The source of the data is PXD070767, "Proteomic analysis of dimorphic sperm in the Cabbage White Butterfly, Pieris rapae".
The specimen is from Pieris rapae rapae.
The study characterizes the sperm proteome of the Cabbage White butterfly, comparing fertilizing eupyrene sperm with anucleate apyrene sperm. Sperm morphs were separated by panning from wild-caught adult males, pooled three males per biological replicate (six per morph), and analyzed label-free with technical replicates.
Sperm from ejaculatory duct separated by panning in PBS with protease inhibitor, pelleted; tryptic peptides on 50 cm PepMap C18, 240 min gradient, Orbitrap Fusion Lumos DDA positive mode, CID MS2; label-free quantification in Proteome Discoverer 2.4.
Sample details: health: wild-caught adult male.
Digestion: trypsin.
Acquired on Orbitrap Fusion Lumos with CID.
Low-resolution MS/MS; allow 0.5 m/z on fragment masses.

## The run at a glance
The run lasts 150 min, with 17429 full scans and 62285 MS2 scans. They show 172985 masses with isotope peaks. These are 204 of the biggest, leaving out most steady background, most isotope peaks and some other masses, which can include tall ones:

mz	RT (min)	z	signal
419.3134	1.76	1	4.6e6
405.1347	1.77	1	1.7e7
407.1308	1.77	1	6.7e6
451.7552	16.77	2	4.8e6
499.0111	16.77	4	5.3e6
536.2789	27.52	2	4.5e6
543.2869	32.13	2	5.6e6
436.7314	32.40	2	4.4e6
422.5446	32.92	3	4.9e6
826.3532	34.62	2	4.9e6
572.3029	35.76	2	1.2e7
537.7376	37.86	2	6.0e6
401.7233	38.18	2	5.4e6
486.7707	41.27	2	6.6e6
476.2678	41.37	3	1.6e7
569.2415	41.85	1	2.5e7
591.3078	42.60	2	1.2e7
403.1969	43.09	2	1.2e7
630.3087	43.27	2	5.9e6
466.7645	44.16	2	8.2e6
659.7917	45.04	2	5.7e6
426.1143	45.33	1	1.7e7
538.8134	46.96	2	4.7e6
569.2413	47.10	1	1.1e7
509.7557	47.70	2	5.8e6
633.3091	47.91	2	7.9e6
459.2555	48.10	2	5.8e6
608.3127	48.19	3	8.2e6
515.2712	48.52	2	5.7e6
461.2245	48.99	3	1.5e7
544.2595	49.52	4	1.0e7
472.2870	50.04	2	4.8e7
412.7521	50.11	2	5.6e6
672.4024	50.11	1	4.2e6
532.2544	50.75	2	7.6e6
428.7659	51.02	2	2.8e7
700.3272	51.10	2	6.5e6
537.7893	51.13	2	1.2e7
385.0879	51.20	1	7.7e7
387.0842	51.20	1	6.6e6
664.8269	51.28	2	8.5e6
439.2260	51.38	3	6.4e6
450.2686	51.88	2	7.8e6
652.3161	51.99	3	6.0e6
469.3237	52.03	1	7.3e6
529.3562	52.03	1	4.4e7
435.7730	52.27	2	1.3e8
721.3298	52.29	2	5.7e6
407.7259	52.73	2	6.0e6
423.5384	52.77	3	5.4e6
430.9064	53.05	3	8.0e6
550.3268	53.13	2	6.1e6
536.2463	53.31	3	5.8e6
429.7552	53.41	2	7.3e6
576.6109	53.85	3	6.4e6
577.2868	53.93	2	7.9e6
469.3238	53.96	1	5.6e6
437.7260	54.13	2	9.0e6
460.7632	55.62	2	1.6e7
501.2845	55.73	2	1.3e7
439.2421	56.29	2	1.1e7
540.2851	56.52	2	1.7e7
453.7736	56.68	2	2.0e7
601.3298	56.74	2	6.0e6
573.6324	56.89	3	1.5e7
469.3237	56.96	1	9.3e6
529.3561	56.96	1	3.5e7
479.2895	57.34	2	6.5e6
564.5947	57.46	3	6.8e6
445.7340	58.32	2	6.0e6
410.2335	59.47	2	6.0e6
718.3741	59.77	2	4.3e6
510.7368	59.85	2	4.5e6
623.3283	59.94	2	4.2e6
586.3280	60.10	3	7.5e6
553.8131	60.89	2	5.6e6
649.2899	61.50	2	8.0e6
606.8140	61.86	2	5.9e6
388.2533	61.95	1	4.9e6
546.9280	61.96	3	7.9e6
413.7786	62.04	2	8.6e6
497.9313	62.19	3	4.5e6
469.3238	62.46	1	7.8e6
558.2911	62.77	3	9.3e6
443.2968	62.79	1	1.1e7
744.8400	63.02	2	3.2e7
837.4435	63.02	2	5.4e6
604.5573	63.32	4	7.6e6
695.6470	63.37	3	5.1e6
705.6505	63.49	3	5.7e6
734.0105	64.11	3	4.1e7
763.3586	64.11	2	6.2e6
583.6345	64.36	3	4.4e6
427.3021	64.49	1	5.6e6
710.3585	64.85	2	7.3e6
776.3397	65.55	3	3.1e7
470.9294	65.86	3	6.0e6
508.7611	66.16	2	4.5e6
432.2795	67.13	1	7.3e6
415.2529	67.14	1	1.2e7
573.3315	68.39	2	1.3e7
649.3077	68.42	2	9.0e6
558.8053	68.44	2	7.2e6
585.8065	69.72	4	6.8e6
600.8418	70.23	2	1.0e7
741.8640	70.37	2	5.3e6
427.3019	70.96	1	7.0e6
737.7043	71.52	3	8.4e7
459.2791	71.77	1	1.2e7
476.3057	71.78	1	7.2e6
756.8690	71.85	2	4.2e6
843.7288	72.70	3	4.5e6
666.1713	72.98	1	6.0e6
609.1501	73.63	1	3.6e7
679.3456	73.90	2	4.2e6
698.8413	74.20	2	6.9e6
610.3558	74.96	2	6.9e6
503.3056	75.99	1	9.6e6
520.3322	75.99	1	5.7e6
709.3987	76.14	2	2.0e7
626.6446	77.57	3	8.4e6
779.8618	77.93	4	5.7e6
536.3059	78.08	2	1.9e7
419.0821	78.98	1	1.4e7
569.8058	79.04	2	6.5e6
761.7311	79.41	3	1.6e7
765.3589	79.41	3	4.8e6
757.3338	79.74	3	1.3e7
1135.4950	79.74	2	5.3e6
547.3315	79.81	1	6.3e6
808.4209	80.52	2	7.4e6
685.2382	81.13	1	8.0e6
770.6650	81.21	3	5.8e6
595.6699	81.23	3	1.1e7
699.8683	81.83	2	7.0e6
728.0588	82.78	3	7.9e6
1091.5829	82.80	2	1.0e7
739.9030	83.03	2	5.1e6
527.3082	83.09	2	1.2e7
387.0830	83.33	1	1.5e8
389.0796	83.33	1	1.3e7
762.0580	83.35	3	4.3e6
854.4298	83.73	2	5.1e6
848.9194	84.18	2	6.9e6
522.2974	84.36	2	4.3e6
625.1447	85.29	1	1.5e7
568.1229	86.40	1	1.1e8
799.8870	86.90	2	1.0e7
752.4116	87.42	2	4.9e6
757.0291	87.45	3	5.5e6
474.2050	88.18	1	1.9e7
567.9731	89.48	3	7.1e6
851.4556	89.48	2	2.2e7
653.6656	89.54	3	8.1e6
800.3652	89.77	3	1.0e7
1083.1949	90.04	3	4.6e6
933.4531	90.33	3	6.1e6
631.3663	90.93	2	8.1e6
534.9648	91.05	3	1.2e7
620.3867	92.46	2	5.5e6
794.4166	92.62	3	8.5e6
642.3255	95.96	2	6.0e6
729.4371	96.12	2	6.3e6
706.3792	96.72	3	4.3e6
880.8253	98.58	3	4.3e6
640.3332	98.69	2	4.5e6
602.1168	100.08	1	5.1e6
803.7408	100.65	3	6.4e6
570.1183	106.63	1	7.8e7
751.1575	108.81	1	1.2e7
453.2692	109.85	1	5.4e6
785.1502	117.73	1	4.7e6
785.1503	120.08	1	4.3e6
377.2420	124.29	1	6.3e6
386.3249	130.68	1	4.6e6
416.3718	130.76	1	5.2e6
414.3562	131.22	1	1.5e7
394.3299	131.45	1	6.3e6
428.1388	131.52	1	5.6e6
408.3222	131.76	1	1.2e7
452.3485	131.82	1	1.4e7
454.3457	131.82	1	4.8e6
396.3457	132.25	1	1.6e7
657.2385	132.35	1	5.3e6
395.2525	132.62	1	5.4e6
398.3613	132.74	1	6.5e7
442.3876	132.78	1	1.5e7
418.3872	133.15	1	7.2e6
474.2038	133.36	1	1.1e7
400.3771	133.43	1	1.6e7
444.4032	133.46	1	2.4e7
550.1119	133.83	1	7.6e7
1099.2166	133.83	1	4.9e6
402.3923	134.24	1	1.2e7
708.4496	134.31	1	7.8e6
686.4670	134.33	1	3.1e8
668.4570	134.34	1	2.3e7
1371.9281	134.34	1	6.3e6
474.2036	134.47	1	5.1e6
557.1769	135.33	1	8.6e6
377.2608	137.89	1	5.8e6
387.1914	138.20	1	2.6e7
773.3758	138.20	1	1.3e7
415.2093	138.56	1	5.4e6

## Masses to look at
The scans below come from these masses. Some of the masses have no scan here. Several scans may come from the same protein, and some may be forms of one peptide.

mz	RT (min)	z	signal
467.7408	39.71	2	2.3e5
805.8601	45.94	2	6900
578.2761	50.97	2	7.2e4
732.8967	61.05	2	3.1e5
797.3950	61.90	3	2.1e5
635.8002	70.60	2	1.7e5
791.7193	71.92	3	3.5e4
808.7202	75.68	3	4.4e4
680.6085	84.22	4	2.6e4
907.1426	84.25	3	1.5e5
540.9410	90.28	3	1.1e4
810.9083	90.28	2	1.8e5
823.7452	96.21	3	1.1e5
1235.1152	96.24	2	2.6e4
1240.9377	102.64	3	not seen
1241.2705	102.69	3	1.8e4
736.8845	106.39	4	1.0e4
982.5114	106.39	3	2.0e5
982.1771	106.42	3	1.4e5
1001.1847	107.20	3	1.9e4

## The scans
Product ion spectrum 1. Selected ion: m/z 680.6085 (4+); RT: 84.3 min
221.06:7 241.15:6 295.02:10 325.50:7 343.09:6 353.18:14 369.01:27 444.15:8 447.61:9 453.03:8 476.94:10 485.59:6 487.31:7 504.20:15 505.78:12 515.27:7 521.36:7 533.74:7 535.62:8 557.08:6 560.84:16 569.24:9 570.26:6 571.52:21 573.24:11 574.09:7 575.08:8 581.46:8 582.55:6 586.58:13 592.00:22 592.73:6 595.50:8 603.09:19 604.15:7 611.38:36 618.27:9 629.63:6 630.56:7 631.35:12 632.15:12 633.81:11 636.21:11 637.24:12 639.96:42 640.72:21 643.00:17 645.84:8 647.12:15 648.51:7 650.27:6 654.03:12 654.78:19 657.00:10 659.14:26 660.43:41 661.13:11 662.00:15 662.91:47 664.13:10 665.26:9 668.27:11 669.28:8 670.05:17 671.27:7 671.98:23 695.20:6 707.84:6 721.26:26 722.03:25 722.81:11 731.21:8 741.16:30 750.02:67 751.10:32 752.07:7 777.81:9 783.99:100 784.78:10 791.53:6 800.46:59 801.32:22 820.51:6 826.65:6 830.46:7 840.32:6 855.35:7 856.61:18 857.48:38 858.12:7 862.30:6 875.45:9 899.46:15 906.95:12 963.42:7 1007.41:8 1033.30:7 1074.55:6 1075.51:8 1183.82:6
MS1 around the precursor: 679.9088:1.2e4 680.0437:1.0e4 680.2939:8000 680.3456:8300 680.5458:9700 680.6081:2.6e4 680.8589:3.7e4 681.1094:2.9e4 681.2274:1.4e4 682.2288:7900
Sequence: EAGIPAGVVNVITGYGPTAGSALTNHPR - almost certain, 99%
Protein: Aldehyde dehydrogenase domain-containing protein (PIBRA_LOCUS6090, A0A9P0TBX6, Pieris brassicae)
Ions assigned:
m/z 476.94: y9²⁺
m/z 800.46: y16²⁺
m/z 906.95: y18²⁺
m/z 963.42: y19²⁺
m/z 643.00: y19³⁺
m/z 783.99: y24³⁺
m/z 1007.41: b11
m/z 639.96: b14²⁺
m/z 353.18: b4-H2O
m/z 521.36: b6-H2O
m/z 875.45: b19-H2O²⁺
m/z 611.38: y12²⁺ or b13²⁺
m/z 721.26: y14²⁺ or b15²⁺
m/z 750.02: y15²⁺ or b16²⁺

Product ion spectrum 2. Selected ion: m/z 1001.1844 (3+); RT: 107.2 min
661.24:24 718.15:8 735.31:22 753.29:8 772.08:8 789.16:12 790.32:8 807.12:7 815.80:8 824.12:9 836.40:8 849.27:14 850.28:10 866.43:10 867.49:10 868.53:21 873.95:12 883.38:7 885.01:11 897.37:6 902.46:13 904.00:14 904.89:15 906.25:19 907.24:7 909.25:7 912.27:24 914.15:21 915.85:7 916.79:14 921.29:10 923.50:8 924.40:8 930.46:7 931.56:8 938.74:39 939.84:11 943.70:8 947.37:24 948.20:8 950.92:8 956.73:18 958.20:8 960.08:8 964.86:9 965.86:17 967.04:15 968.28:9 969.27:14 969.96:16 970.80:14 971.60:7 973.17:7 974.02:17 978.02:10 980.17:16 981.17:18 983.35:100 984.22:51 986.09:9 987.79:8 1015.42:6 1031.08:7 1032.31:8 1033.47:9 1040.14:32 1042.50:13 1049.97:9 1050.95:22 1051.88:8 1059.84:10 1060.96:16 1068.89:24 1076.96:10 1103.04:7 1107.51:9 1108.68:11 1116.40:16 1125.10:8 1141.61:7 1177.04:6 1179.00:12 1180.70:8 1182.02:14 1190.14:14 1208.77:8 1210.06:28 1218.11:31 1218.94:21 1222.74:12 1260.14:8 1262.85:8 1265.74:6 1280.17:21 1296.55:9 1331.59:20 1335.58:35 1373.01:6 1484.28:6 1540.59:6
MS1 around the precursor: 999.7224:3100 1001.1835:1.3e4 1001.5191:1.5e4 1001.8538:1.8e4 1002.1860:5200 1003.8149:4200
Sequence: (+57.02)-GIILIGEIGGNAEELASEYLIQNNTGQK - less likely, 35%; alternatively anything else - more likely than not, 65%
Protein: Succinate--CoA ligase [ADP/GDP-forming] subunit alpha, mitochondrial (PMACD_LOCUS9537, A0A821TQ33, Pieris macdunnoughi), if the peptide is right
Ions assigned:
m/z 661.24: y6
m/z 902.46: y8
m/z 1015.42: y9
m/z 1040.14: y19²⁺
m/z 1068.89: y20²⁺
m/z 1125.10: y21²⁺
m/z 1218.11: y23²⁺
m/z 753.29: b7
m/z 866.43: b8
m/z 923.50: b9
m/z 1335.58: b25²⁺

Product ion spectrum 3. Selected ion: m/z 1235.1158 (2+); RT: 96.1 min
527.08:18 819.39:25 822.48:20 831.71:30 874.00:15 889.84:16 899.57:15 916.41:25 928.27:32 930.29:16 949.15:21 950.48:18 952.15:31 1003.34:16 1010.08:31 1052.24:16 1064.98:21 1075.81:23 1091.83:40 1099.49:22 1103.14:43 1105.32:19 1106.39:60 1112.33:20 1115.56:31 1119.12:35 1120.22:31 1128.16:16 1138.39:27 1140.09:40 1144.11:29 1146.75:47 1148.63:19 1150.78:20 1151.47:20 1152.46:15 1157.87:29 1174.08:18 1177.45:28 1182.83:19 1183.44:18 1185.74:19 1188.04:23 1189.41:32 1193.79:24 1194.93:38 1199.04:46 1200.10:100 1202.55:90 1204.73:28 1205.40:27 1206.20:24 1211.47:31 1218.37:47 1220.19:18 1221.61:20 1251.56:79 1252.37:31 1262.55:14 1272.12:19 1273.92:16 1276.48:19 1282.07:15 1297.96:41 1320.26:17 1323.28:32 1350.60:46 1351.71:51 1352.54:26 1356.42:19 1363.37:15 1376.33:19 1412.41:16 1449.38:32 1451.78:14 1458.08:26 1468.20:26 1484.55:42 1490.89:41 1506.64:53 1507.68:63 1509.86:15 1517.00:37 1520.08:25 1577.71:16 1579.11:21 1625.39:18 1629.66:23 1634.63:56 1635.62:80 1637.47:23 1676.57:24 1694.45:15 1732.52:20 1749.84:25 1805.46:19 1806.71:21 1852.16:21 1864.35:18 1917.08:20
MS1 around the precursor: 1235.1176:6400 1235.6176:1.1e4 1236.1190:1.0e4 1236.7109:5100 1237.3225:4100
Sequence: ANDSNYGLGAGVVTNDVTTALAFAK - highly likely, 90%
Protein: Aldehyde dehydrogenase domain-containing protein (PIBRA_LOCUS6090, A0A9P0TBX6, Pieris brassicae)
Ions assigned:
m/z 822.48: y8
m/z 1251.56: y12
m/z 1350.60: y13
m/z 1449.38: y14
m/z 1506.64: y15
m/z 1577.71: y16
m/z 1634.63: y17
m/z 1218.37: b13
m/z 1003.34: b11-NH3
m/z 1629.66: b17-H2O
m/z 1252.37: y12 iso1

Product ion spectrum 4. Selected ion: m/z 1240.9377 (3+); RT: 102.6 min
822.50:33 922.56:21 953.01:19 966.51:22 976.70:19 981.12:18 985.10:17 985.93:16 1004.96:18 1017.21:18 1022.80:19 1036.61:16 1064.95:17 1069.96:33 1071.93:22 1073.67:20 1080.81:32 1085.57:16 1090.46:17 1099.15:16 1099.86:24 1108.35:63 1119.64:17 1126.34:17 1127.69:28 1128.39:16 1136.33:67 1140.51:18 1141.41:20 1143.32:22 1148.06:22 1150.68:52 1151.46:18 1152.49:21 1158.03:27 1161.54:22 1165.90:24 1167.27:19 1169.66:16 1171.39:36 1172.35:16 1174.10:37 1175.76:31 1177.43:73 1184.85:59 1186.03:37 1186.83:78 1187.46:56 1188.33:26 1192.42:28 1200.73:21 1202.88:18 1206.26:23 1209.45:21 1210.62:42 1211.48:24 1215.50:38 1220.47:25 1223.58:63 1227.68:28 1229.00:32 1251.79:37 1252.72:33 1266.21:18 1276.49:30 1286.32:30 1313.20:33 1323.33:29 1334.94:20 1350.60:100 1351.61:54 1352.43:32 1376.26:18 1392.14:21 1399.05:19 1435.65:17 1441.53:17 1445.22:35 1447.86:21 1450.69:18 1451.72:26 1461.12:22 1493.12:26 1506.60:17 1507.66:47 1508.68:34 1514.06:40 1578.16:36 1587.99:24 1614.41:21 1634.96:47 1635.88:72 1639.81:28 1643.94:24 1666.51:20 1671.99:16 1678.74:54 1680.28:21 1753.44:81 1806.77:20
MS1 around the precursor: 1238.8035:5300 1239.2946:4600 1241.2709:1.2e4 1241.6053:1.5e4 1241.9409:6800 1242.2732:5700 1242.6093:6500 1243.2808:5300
Compared with scan 3, this peptide measures about 1251.57 Da heavier. Shared peaks include scan 3's y8, y12, y13 and y17.
Sequence: FETFEEVVDRANDSNYGLGAGVVTNDVTTALAFAK - almost certain, 99%
Protein: Aldehyde dehydrogenase domain-containing protein (PIBRA_LOCUS6090, A0A9P0TBX6, Pieris brassicae)
Ions assigned:
m/z 822.50: y8
m/z 1036.61: y10
m/z 1150.68: y11
m/z 1251.79: y12
m/z 1350.60: y13
m/z 1634.96: y17
m/z 1313.20: y26²⁺
m/z 1639.81: b14
m/z 1108.35: b20²⁺
m/z 1286.32: b24²⁺
m/z 1678.74: b32²⁺
m/z 1351.61: y13 iso1

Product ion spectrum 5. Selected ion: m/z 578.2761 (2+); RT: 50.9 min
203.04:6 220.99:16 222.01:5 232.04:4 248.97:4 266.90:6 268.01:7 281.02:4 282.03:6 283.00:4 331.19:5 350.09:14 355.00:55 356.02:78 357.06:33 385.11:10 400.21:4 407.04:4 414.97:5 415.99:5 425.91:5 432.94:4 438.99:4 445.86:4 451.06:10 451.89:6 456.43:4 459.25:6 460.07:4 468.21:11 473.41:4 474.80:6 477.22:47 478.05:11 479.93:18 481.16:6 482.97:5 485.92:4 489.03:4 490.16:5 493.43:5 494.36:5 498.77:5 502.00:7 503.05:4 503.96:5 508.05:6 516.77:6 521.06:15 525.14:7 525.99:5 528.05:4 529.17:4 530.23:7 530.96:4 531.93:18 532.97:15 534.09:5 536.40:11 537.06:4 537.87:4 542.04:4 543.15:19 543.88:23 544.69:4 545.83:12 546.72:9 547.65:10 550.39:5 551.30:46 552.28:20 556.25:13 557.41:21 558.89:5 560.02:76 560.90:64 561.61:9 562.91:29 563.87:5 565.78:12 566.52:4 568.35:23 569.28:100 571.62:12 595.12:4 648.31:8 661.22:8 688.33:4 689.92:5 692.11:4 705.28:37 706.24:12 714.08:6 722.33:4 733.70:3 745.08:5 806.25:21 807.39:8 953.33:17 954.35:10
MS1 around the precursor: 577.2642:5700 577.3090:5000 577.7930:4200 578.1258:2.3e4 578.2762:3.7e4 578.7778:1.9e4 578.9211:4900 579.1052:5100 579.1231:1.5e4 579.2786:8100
Sequence: MAFTGSTEVGR - almost certain, 99%
Protein: Aldehyde dehydrogenase domain-containing protein (PIBRA_LOCUS6090, A0A9P0TBX6, Pieris brassicae)
Ions assigned:
m/z 232.04: y2
m/z 331.19: y3
m/z 648.31: y6
m/z 705.28: y7
m/z 806.25: y8
m/z 953.33: y9
m/z 477.22: y9²⁺
m/z 203.04: b2
m/z 350.09: b3
m/z 451.06: b4
m/z 508.05: b5
m/z 595.12: b6
m/z 543.15: y5-H2O
m/z 490.16: b5-H2O
m/z 569.28: precursor-H2O²⁺
m/z 706.24: y7 iso1
m/z 807.39: y8 iso1
m/z 954.35: y9 iso1

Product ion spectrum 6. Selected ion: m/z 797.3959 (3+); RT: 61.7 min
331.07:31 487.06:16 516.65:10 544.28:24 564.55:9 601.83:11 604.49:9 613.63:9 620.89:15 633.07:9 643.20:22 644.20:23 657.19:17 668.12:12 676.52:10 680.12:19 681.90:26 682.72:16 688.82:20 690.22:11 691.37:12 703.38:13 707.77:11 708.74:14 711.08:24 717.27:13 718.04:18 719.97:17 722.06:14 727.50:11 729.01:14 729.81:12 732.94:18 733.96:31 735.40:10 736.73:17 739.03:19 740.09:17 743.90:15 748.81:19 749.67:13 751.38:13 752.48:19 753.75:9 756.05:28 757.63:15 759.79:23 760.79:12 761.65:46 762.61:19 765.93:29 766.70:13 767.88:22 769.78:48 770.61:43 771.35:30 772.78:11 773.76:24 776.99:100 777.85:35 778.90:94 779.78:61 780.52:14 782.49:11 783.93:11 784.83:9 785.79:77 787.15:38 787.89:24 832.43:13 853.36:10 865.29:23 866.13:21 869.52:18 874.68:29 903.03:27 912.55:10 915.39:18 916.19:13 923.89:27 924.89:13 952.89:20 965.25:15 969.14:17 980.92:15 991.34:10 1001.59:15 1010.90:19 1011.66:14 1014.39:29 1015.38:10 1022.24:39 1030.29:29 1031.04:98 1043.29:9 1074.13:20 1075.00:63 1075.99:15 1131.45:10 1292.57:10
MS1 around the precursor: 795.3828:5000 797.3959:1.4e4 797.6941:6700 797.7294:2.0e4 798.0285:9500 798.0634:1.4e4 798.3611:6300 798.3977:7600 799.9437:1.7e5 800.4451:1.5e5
Sequence: QGTFHSQQALDYGTNVVGGVSPK - almost certain, 99%
Protein: Succinate--CoA ligase [ADP/GDP-forming] subunit alpha, mitochondrial (PMACD_LOCUS9537, A0A821TQ33, Pieris macdunnoughi)
Ions assigned:
m/z 331.07: y3
m/z 544.28: y6
m/z 643.20: y7
m/z 1292.57: y13
m/z 703.38: y14²⁺
m/z 739.03: y15²⁺
m/z 688.82: b12²⁺
m/z 717.27: b13²⁺
m/z 767.88: b14²⁺
m/z 874.68: b16²⁺
m/z 923.89: b17²⁺
m/z 980.92: b19²⁺
m/z 1074.13: b21²⁺

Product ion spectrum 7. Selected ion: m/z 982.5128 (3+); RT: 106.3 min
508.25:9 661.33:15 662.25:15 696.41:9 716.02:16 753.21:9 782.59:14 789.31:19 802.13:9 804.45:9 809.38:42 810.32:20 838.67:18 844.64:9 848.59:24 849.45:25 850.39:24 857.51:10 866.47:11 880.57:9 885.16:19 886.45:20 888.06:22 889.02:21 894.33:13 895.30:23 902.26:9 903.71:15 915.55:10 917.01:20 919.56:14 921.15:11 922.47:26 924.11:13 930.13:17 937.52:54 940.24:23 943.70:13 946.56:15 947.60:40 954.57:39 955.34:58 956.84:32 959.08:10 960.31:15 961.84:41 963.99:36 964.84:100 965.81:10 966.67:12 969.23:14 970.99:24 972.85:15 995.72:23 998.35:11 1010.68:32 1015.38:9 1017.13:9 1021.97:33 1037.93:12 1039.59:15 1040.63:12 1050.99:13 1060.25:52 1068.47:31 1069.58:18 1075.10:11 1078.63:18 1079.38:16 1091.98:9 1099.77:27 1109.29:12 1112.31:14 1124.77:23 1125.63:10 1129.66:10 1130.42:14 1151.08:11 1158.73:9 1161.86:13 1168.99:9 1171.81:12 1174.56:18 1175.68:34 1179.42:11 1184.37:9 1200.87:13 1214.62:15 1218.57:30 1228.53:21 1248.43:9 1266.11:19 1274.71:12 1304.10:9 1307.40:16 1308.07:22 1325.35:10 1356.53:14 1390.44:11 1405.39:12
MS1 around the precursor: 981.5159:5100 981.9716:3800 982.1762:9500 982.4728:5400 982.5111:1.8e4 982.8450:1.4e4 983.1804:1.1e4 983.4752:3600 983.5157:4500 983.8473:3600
Sequence: GIILIGEIGGNAEELASEYLIQNNTGQK at M+1 - highly likely, 90%
Protein: Succinate--CoA ligase [ADP/GDP-forming] subunit alpha, mitochondrial (PMACD_LOCUS9537, A0A821TQ33, Pieris macdunnoughi)
Ions assigned:
m/z 661.33: y6
m/z 789.31: y7
m/z 1015.38: y9
m/z 954.57: y17²⁺
m/z 1068.47: y20²⁺
m/z 1274.71: y24²⁺
m/z 696.41: b7
m/z 809.38: b8
m/z 866.47: b9
m/z 1021.97: b20²⁺
m/z 1078.63: b21²⁺
m/z 810.32: b8 iso1

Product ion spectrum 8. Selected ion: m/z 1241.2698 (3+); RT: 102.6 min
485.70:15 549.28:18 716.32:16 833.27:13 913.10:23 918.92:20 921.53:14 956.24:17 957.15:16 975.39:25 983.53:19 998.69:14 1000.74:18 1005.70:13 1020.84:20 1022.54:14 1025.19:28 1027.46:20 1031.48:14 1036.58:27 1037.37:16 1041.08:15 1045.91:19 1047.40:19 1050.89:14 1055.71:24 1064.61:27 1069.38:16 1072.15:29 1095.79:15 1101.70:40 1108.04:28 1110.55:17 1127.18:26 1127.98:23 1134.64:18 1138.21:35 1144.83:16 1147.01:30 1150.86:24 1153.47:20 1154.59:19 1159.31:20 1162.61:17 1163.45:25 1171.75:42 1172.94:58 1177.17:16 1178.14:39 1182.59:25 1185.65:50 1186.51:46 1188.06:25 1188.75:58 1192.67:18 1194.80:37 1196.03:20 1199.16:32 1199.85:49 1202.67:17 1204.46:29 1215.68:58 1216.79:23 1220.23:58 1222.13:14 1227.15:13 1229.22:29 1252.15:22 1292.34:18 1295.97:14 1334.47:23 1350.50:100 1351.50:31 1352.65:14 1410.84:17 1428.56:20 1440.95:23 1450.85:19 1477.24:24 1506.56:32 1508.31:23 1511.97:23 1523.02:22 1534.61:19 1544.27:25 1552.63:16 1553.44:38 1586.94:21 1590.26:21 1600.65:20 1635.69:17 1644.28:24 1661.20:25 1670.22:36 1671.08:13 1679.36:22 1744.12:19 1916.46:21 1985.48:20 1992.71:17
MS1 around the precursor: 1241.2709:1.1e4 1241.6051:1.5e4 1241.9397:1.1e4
Sequence: FETFEEVVDRANDSNYGLGAGVVTNDVTTALAFAK at M+1 - less likely, 30%; alternatively FETFEEVVDRANDSNYGLGAGVVTN(+0.98)DVTTALAFAK - less likely, 5%; alternatively FETFEEVVDRANDSN(+0.98)YGLGAGVVTNDVTTALAFAK - less likely, 5%; alternatively FETFEEVVDRAN(+0.98)DSNYGLGAGVVTNDVTTALAFAK - less likely, 5%; alternatively anything else - about even, 55%
Protein: Aldehyde dehydrogenase domain-containing protein (PIBRA_LOCUS6090, A0A9P0TBX6, Pieris brassicae), if the peptide is right
Ions assigned (best match):
m/z 549.28: y5
m/z 921.53: y9
m/z 1036.58: y10
m/z 1350.50: y13
m/z 1506.56: y15
m/z 1199.85: y24²⁺
m/z 1552.63: b13
m/z 1916.46: b16
m/z 1108.04: b20²⁺
m/z 1185.65: b22²⁺
m/z 1586.94: b30²⁺
m/z 1534.61: b13-H2O or y30²⁺
m/z 1351.50: y13 iso1

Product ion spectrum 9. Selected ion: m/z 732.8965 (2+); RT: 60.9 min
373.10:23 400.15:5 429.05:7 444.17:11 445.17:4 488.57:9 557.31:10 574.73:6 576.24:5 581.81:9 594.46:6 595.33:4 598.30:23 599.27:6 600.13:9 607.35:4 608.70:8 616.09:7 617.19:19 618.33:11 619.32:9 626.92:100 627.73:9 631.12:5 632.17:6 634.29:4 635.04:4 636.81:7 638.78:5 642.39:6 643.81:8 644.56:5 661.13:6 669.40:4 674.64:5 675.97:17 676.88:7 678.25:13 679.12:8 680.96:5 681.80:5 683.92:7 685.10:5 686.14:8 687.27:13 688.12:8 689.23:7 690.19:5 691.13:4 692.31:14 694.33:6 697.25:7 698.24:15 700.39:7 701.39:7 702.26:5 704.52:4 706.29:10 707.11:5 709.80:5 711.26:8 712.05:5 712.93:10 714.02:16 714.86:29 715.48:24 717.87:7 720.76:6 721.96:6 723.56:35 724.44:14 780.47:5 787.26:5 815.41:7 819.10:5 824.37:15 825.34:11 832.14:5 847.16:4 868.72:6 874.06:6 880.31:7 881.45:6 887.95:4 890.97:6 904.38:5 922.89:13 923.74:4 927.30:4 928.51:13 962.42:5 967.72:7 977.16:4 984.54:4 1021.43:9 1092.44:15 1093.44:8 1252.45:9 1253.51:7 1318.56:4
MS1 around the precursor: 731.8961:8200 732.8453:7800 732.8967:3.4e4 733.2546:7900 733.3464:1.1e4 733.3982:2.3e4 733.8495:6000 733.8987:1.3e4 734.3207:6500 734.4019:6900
Sequence: LVGPNC(+57.02)PGIIAPEK - almost certain, 99%
Protein: Succinate--CoA ligase [ADP/GDP-forming] subunit alpha, mitochondrial (PMACD_LOCUS9537, A0A821TQ33, Pieris macdunnoughi)
Ions assigned:
m/z 373.10: y3
m/z 444.17: y4
m/z 557.31: y5
m/z 824.37: y8
m/z 598.30: y11²⁺
m/z 1252.45: y12
m/z 626.92: y12²⁺
m/z 1021.43: b10
m/z 1092.44: b11
m/z 1318.56: b13
m/z 723.56: precursor-H2O²⁺
m/z 445.17: y4 iso1
m/z 1093.44: b11 iso1
m/z 1253.51: y12 iso1

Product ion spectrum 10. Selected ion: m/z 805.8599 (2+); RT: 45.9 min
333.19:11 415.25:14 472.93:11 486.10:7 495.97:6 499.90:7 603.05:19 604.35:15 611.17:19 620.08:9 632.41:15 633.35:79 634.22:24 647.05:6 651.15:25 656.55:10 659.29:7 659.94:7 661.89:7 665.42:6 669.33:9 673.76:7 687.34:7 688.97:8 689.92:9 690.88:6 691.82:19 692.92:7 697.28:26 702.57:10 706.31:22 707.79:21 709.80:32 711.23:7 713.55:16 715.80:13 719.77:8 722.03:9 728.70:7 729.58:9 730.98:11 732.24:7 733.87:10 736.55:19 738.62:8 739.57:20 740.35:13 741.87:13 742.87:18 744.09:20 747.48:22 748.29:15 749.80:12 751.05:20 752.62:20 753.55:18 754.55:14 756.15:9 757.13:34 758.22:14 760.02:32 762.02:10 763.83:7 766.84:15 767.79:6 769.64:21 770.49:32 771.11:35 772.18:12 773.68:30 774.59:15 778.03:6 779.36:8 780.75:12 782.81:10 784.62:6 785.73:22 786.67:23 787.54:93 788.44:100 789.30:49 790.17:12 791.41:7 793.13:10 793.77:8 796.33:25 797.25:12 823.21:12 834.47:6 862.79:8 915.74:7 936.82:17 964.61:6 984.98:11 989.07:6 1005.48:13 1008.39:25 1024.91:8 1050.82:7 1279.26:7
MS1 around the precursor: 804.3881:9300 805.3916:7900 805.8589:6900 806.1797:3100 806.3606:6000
Sequence: (+57.02)-AAFANAGQC(+57.02)C(+57.02)VAGTR - highly likely, 85%; alternatively anything else - less likely, 15%
Protein: Aldehyde dehydrogenase domain-containing protein (PIBRA_LOCUS6090, A0A9P0TBX6, Pieris brassicae)
Ions assigned:
m/z 333.19: y3
m/z 823.21: y7
m/z 1008.39: y9
m/z 706.31: y13²⁺
m/z 741.87: y14²⁺
m/z 788.44: b8
m/z 770.49: b8-H2O
m/z 789.30: b8 iso1

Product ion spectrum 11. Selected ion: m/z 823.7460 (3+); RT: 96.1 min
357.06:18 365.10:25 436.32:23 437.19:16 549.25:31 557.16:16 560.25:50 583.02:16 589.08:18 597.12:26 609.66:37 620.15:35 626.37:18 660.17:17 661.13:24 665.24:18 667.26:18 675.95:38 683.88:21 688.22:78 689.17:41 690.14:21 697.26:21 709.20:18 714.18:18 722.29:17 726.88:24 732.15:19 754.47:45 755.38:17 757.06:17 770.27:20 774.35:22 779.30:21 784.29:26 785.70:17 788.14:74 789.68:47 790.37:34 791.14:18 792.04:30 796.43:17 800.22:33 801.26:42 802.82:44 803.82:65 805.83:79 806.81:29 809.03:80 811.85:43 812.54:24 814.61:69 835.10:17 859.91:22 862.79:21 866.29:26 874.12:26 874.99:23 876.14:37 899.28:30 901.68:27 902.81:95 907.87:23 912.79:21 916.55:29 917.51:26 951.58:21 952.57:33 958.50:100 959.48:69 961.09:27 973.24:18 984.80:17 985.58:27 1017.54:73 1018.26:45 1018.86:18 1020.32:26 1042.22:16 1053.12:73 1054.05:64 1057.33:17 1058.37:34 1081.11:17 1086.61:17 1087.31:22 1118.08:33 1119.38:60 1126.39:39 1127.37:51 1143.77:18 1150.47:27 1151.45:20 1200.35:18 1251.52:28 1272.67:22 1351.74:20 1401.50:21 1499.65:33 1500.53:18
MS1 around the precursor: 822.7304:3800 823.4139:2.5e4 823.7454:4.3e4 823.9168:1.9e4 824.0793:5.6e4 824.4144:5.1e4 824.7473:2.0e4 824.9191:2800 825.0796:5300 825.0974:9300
Compared with scan 4, the neutral mass is about 1251.58 Da lighter. Recurring here: scan 4's y11 and y12. Shifted by that mass, divided by the ion's charge: scan 4's b32²⁺ to 1053.12 (b22²⁺ here).
Sequence: ANDSNYGLGAGVVTNDVTTALAFAK - almost certain, 99%
Protein: Aldehyde dehydrogenase domain-containing protein (PIBRA_LOCUS6090, A0A9P0TBX6, Pieris brassicae)
Ions assigned:
m/z 365.10: y3
m/z 436.32: y4
m/z 549.25: y5
m/z 620.15: y6
m/z 1150.47: y11
m/z 1251.52: y12
m/z 626.37: y12²⁺
m/z 675.95: y13²⁺
m/z 789.68: y16²⁺
m/z 902.81: y19²⁺
m/z 984.80: y20²⁺
m/z 665.24: b6
m/z 722.29: b7
m/z 1020.32: b11
m/z 1119.38: b12
m/z 560.25: b12²⁺
m/z 609.66: b13²⁺
m/z 961.09: b20²⁺
m/z 1017.54: b21²⁺
m/z 1053.12: b22²⁺
m/z 1126.39: b23²⁺
m/z 916.55: b19-H2O²⁺
m/z 1151.45: y11 iso1

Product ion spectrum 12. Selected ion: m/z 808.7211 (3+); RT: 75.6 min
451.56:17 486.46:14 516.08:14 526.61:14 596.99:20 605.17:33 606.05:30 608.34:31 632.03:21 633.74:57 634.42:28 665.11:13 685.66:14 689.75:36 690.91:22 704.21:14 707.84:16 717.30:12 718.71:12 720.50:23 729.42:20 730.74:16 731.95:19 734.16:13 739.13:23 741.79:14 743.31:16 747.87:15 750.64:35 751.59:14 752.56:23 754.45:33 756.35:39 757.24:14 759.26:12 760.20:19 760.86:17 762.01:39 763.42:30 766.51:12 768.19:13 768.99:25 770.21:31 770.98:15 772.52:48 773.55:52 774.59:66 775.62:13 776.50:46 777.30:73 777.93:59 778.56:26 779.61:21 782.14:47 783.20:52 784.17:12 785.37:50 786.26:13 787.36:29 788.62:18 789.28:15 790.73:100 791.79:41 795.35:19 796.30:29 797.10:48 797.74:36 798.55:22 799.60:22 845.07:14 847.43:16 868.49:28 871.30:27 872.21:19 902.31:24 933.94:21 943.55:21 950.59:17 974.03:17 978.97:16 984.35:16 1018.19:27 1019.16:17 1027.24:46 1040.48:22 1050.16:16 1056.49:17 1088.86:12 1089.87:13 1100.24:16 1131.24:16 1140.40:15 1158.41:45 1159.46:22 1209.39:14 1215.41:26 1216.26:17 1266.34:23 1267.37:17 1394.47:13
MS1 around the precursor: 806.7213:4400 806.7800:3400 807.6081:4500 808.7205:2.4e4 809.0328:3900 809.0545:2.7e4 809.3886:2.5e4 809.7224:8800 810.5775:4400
Sequence: TVGNPYGNVQQGPQIDTEMFTK - almost certain, 99%
Protein: Aldehyde dehydrogenase domain-containing protein (PIBRA_LOCUS6090, A0A9P0TBX6, Pieris brassicae)
Ions assigned:
m/z 756.35: y6
m/z 871.30: y7
m/z 984.35: y8
m/z 1209.39: y10
m/z 633.74: y11²⁺
m/z 762.01: y13²⁺
m/z 868.49: y15²⁺
m/z 1027.24: y18²⁺
m/z 902.31: b9
m/z 1158.41: b11
m/z 608.34: b12²⁺
m/z 777.30: b15²⁺
m/z 785.37: b8-H2O
m/z 757.24: y6 iso1
m/z 786.26: b8-H2O iso1
m/z 872.21: y7 iso1
m/z 1159.46: b11 iso1

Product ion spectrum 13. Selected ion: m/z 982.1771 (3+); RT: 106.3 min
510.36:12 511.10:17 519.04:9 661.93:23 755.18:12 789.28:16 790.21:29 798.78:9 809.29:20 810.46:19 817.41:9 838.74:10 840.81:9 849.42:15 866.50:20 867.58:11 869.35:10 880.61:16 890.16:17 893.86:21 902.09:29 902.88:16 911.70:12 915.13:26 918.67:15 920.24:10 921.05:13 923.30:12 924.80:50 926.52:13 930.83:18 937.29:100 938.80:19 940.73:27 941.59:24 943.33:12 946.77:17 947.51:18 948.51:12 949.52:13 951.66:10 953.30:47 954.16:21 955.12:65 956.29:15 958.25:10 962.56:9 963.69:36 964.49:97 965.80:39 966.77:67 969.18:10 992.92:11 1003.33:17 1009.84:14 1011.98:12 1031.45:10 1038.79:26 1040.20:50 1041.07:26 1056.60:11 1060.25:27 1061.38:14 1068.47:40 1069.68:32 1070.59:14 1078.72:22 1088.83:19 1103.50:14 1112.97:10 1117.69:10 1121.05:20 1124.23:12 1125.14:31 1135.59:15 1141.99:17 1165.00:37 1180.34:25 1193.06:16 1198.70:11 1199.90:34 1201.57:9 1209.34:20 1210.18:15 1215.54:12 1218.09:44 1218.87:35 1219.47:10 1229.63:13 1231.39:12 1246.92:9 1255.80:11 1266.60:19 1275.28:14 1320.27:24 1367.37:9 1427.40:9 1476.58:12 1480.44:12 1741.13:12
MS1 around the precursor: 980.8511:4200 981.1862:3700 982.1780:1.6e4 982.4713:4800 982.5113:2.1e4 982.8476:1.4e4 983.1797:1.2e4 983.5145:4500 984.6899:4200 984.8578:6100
Sequence: GIILIGEIGGNAEELASEYLIQNNTGQK - highly likely, 90%
Protein: Succinate--CoA ligase [ADP/GDP-forming] subunit alpha, mitochondrial (PMACD_LOCUS9537, A0A821TQ33, Pieris macdunnoughi)
Ions assigned:
m/z 789.28: y7
m/z 790.21: y14²⁺
m/z 1040.20: y19²⁺
m/z 1068.47: y20²⁺
m/z 1125.14: y21²⁺
m/z 1218.09: y23²⁺
m/z 510.36: b5
m/z 866.50: b9
m/z 965.80: b19²⁺
m/z 1078.72: b21²⁺
m/z 1199.90: b23²⁺
m/z 867.58: b9 iso1

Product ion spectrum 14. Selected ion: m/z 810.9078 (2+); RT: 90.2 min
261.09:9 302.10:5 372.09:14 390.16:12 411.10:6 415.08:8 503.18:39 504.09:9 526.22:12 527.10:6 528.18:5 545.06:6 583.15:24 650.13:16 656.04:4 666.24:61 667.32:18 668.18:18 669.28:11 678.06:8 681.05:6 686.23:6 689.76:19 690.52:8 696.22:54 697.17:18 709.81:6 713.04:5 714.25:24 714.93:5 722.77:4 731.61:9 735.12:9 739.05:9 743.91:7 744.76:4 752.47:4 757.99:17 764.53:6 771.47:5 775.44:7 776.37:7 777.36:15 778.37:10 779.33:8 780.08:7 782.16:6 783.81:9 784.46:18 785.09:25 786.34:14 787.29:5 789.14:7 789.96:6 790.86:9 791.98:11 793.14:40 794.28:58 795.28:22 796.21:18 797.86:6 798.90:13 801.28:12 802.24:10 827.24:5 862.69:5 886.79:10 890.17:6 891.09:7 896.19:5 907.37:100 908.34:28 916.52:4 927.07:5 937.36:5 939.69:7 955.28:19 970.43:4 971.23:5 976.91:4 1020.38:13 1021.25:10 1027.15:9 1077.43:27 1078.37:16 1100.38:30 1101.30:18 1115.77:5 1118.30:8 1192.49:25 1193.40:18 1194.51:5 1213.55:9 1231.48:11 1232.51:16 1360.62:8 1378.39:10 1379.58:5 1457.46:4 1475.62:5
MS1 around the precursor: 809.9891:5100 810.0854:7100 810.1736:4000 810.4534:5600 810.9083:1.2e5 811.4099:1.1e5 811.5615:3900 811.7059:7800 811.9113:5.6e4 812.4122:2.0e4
Sequence: ELGEDGILQYLENK - almost certain, 99%
Protein: Aldehyde dehydrogenase domain-containing protein (PIBRA_LOCUS6090, A0A9P0TBX6, Pieris brassicae)
Ions assigned:
m/z 261.09: y2
m/z 390.16: y3
m/z 503.18: y4
m/z 666.24: y5
m/z 794.28: y6
m/z 907.37: y7
m/z 1020.38: y8
m/z 1077.43: y9
m/z 1192.49: y10
m/z 689.76: y12²⁺
m/z 714.25: b7
m/z 827.24: b8
m/z 955.28: b9
m/z 1118.30: b10
m/z 1231.48: b11
m/z 372.09: y3-H2O
m/z 776.37: y6-H2O
m/z 777.36: y6-NH3
m/z 411.10: b4-H2O
m/z 583.15: b6-H2O
m/z 696.22: b7-H2O
m/z 937.36: b9-H2O
m/z 1100.38: b10-H2O
m/z 1213.55: b11-H2O
m/z 686.23: a7
m/z 504.09: y4 iso1
m/z 667.32: y5 iso1
m/z 697.17: b7-H2O iso1
m/z 795.28: y6 iso1
m/z 908.34: y7 iso1
m/z 1021.25: y8 iso1
m/z 1078.37: y9 iso1
m/z 1101.30: b10-H2O iso1
m/z 1193.40: y10 iso1

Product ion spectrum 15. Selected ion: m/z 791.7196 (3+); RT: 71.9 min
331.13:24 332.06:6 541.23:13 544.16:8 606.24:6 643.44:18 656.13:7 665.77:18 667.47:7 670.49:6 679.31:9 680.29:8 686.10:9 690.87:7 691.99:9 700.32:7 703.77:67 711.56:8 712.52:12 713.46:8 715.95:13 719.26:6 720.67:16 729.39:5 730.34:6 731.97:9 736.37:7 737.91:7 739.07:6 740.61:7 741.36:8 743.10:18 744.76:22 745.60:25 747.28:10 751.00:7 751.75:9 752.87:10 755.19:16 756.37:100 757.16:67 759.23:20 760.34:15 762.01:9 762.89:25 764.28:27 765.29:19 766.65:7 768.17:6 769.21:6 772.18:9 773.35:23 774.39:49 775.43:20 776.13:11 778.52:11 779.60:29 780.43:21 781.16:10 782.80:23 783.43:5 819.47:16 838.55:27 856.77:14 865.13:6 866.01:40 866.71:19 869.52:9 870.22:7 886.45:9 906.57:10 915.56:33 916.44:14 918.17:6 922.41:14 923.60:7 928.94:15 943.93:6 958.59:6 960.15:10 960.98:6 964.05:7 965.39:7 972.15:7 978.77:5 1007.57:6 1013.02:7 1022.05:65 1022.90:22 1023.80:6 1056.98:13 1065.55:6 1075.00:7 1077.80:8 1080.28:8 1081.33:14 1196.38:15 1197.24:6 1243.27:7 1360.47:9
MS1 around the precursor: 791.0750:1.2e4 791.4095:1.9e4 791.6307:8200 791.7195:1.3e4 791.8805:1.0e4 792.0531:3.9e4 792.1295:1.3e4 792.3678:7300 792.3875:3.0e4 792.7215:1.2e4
Relative to scan 6, the neutral mass is about 17.03 Da lighter. Shared peaks include that scan's y3, y6, y7 and y14²⁺. Shifted by that mass, divided by the ion's charge: scan 6's b14²⁺ to 759.23, b16²⁺ to 866.01, b17²⁺ to 915.56, b21²⁺ to 1065.55.
Sequence: (-17.03)-QGTFHSQQALDYGTNVVGGVSPK - almost certain, 99%
Protein: Succinate--CoA ligase [ADP/GDP-forming] subunit alpha, mitochondrial (PMACD_LOCUS9537, A0A821TQ33, Pieris macdunnoughi)
Ions assigned:
m/z 331.13: y3
m/z 544.16: y6
m/z 643.44: y7
m/z 703.77: y14²⁺
m/z 1081.33: b10
m/z 541.23: b10²⁺
m/z 1196.38: b11
m/z 759.23: b14²⁺
m/z 866.01: b16²⁺
m/z 915.56: b17²⁺
m/z 943.93: b18²⁺
m/z 1022.05: b20²⁺
m/z 1065.55: b21²⁺
m/z 838.55: y9-H2O
m/z 906.57: b17-H2O²⁺
m/z 741.36: a7
m/z 1197.24: b11 iso1

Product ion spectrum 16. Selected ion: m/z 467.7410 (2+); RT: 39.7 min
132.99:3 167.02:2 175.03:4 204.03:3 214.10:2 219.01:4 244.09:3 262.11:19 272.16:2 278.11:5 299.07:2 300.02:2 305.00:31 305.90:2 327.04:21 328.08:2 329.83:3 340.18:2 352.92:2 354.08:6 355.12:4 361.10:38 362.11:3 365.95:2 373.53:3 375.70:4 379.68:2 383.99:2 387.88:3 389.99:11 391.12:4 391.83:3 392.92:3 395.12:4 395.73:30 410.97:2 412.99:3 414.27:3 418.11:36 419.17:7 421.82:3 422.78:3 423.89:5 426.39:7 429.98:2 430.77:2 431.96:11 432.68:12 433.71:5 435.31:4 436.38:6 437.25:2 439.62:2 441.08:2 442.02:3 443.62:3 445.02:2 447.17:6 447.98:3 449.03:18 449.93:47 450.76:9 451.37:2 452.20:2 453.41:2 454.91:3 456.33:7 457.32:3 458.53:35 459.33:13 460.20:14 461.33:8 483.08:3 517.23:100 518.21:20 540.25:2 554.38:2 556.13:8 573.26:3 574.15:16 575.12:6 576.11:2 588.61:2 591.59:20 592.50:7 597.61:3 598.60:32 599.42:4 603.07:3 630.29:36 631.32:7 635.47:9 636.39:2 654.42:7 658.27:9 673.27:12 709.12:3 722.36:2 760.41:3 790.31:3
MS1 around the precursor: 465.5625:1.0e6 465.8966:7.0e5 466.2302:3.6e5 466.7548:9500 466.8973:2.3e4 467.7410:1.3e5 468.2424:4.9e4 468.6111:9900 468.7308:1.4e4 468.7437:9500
Sequence: SGC(+57.02)IGVVSR - almost certain, 99%
Protein: Succinate--CoA ligase [ADP/GDP-forming] subunit alpha, mitochondrial (PMACD_LOCUS9537, A0A821TQ33, Pieris macdunnoughi)
Ions assigned:
m/z 175.03: y1
m/z 262.11: y2
m/z 361.10: y3
m/z 460.20: y4
m/z 517.23: y5
m/z 630.29: y6
m/z 790.31: y7
m/z 395.73: y7²⁺
m/z 305.00: b3
m/z 418.11: b4
m/z 574.15: b6
m/z 673.27: b7
m/z 244.09: y2-H2O
m/z 556.13: b6-H2O
m/z 458.53: precursor-H2O²⁺
m/z 362.11: y3 iso1
m/z 419.17: b4 iso1
m/z 518.21: y5 iso1
m/z 575.12: b6 iso1
m/z 631.32: y6 iso1

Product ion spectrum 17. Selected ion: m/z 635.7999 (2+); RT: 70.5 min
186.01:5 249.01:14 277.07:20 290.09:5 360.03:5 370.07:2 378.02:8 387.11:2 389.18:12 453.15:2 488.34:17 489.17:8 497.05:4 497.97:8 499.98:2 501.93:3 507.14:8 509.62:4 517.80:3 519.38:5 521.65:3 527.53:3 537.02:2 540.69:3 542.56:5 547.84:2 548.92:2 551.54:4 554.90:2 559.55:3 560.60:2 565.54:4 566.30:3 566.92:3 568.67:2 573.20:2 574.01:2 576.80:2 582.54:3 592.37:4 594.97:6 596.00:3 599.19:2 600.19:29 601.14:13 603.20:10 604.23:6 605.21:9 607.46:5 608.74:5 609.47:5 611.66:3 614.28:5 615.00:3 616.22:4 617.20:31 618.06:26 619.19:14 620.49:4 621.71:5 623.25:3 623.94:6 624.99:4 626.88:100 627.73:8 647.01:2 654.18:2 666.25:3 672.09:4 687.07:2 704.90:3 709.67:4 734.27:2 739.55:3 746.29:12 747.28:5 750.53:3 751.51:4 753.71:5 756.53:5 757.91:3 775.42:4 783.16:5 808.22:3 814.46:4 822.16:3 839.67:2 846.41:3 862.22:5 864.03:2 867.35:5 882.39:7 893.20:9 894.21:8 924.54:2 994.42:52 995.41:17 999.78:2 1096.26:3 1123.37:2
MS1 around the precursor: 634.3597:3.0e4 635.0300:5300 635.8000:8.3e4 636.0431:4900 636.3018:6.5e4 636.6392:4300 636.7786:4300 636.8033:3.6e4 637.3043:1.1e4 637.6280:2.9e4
Sequence: FETFEEVVDR - almost certain, 99%
Protein: Aldehyde dehydrogenase domain-containing protein (PIBRA_LOCUS6090, A0A9P0TBX6, Pieris brassicae)
Ions assigned:
m/z 290.09: y2
m/z 389.18: y3
m/z 488.34: y4
m/z 617.20: y5
m/z 746.29: y6
m/z 893.20: y7
m/z 994.42: y8
m/z 497.97: y8²⁺
m/z 277.07: b2
m/z 378.02: b3
m/z 654.18: b5
m/z 783.16: b6
m/z 882.39: b7
m/z 600.19: y5-NH3
m/z 360.03: b3-H2O
m/z 507.14: b4-H2O
m/z 249.01: a2
m/z 626.88: precursor-H2O²⁺
m/z 601.14: y5-NH3 iso1
m/z 747.28: y6 iso1
m/z 995.41: y8 iso1

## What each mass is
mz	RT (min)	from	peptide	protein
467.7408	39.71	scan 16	SGC(+57.02)IGVVSR	Succinate--CoA ligase [ADP/GDP-forming] subunit alpha, mitochondrial (A0A821TQ33)
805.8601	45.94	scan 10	(+57.02)-AAFANAGQC(+57.02)C(+57.02)VAGTR	Aldehyde dehydrogenase domain-containing protein (A0A9P0TBX6)
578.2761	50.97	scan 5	MAFTGSTEVGR	Aldehyde dehydrogenase domain-containing protein (A0A9P0TBX6)
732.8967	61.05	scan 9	LVGPNC(+57.02)PGIIAPEK	Succinate--CoA ligase [ADP/GDP-forming] subunit alpha, mitochondrial (A0A821TQ33)
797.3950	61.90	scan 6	QGTFHSQQALDYGTNVVGGVSPK	Succinate--CoA ligase [ADP/GDP-forming] subunit alpha, mitochondrial (A0A821TQ33)
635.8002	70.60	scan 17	FETFEEVVDR	Aldehyde dehydrogenase domain-containing protein (A0A9P0TBX6)
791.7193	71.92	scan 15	(-17.03)-QGTFHSQQALDYGTNVVGGVSPK	Succinate--CoA ligase [ADP/GDP-forming] subunit alpha, mitochondrial (A0A821TQ33)
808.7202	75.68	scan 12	TVGNPYGNVQQGPQIDTEMFTK	Aldehyde dehydrogenase domain-containing protein (A0A9P0TBX6)
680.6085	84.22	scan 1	EAGIPAGVVNVITGYGPTAGSALTNHPR	Aldehyde dehydrogenase domain-containing protein (A0A9P0TBX6)
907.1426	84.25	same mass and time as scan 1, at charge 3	EAGIPAGVVNVITGYGPTAGSALTNHPR	Aldehyde dehydrogenase domain-containing protein (A0A9P0TBX6)
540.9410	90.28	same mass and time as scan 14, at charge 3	ELGEDGILQYLENK	Aldehyde dehydrogenase domain-containing protein (A0A9P0TBX6)
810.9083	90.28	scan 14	ELGEDGILQYLENK	Aldehyde dehydrogenase domain-containing protein (A0A9P0TBX6)
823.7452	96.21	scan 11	ANDSNYGLGAGVVTNDVTTALAFAK	Aldehyde dehydrogenase domain-containing protein (A0A9P0TBX6)
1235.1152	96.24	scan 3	ANDSNYGLGAGVVTNDVTTALAFAK	Aldehyde dehydrogenase domain-containing protein (A0A9P0TBX6)
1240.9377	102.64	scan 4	FETFEEVVDRANDSNYGLGAGVVTNDVTTALAFAK	Aldehyde dehydrogenase domain-containing protein (A0A9P0TBX6)
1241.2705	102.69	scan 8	FETFEEVVDRANDSNYGLGAGVVTNDVTTALAFAK at M+1 (only a guess)	Aldehyde dehydrogenase domain-containing protein (A0A9P0TBX6), if the peptide is right
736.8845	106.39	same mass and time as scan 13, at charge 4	GIILIGEIGGNAEELASEYLIQNNTGQK	Succinate--CoA ligase [ADP/GDP-forming] subunit alpha, mitochondrial (A0A821TQ33)
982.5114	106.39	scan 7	GIILIGEIGGNAEELASEYLIQNNTGQK at M+1	Succinate--CoA ligase [ADP/GDP-forming] subunit alpha, mitochondrial (A0A821TQ33)
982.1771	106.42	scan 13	GIILIGEIGGNAEELASEYLIQNNTGQK	Succinate--CoA ligase [ADP/GDP-forming] subunit alpha, mitochondrial (A0A821TQ33)
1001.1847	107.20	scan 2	(+57.02)-GIILIGEIGGNAEELASEYLIQNNTGQK (only a guess)	Succinate--CoA ligase [ADP/GDP-forming] subunit alpha, mitochondrial (A0A821TQ33), if the peptide is right

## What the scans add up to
- Scans 1, 3, 4, 5, 10, 11, 12, 14 and 17: 8 peptides of Aldehyde dehydrogenase domain-containing protein (PIBRA_LOCUS6090, A0A9P0TBX6, Pieris brassicae). These scans cover residues 198-225, 229-239, 281-295, 318-339, 397-431 and 463-476 of its 488 residues. Scan 8 may belong here too.
- Scans 6, 7, 9, 13, 15 and 16: 4 peptides of Succinate--CoA ligase [ADP/GDP-forming] subunit alpha, mitochondrial (PMACD_LOCUS9537, A0A821TQ33, Pieris macdunnoughi). These scans cover residues 50-72, 150-163, 176-184 and 234-261 of its 329 residues. Scan 2 may belong here too.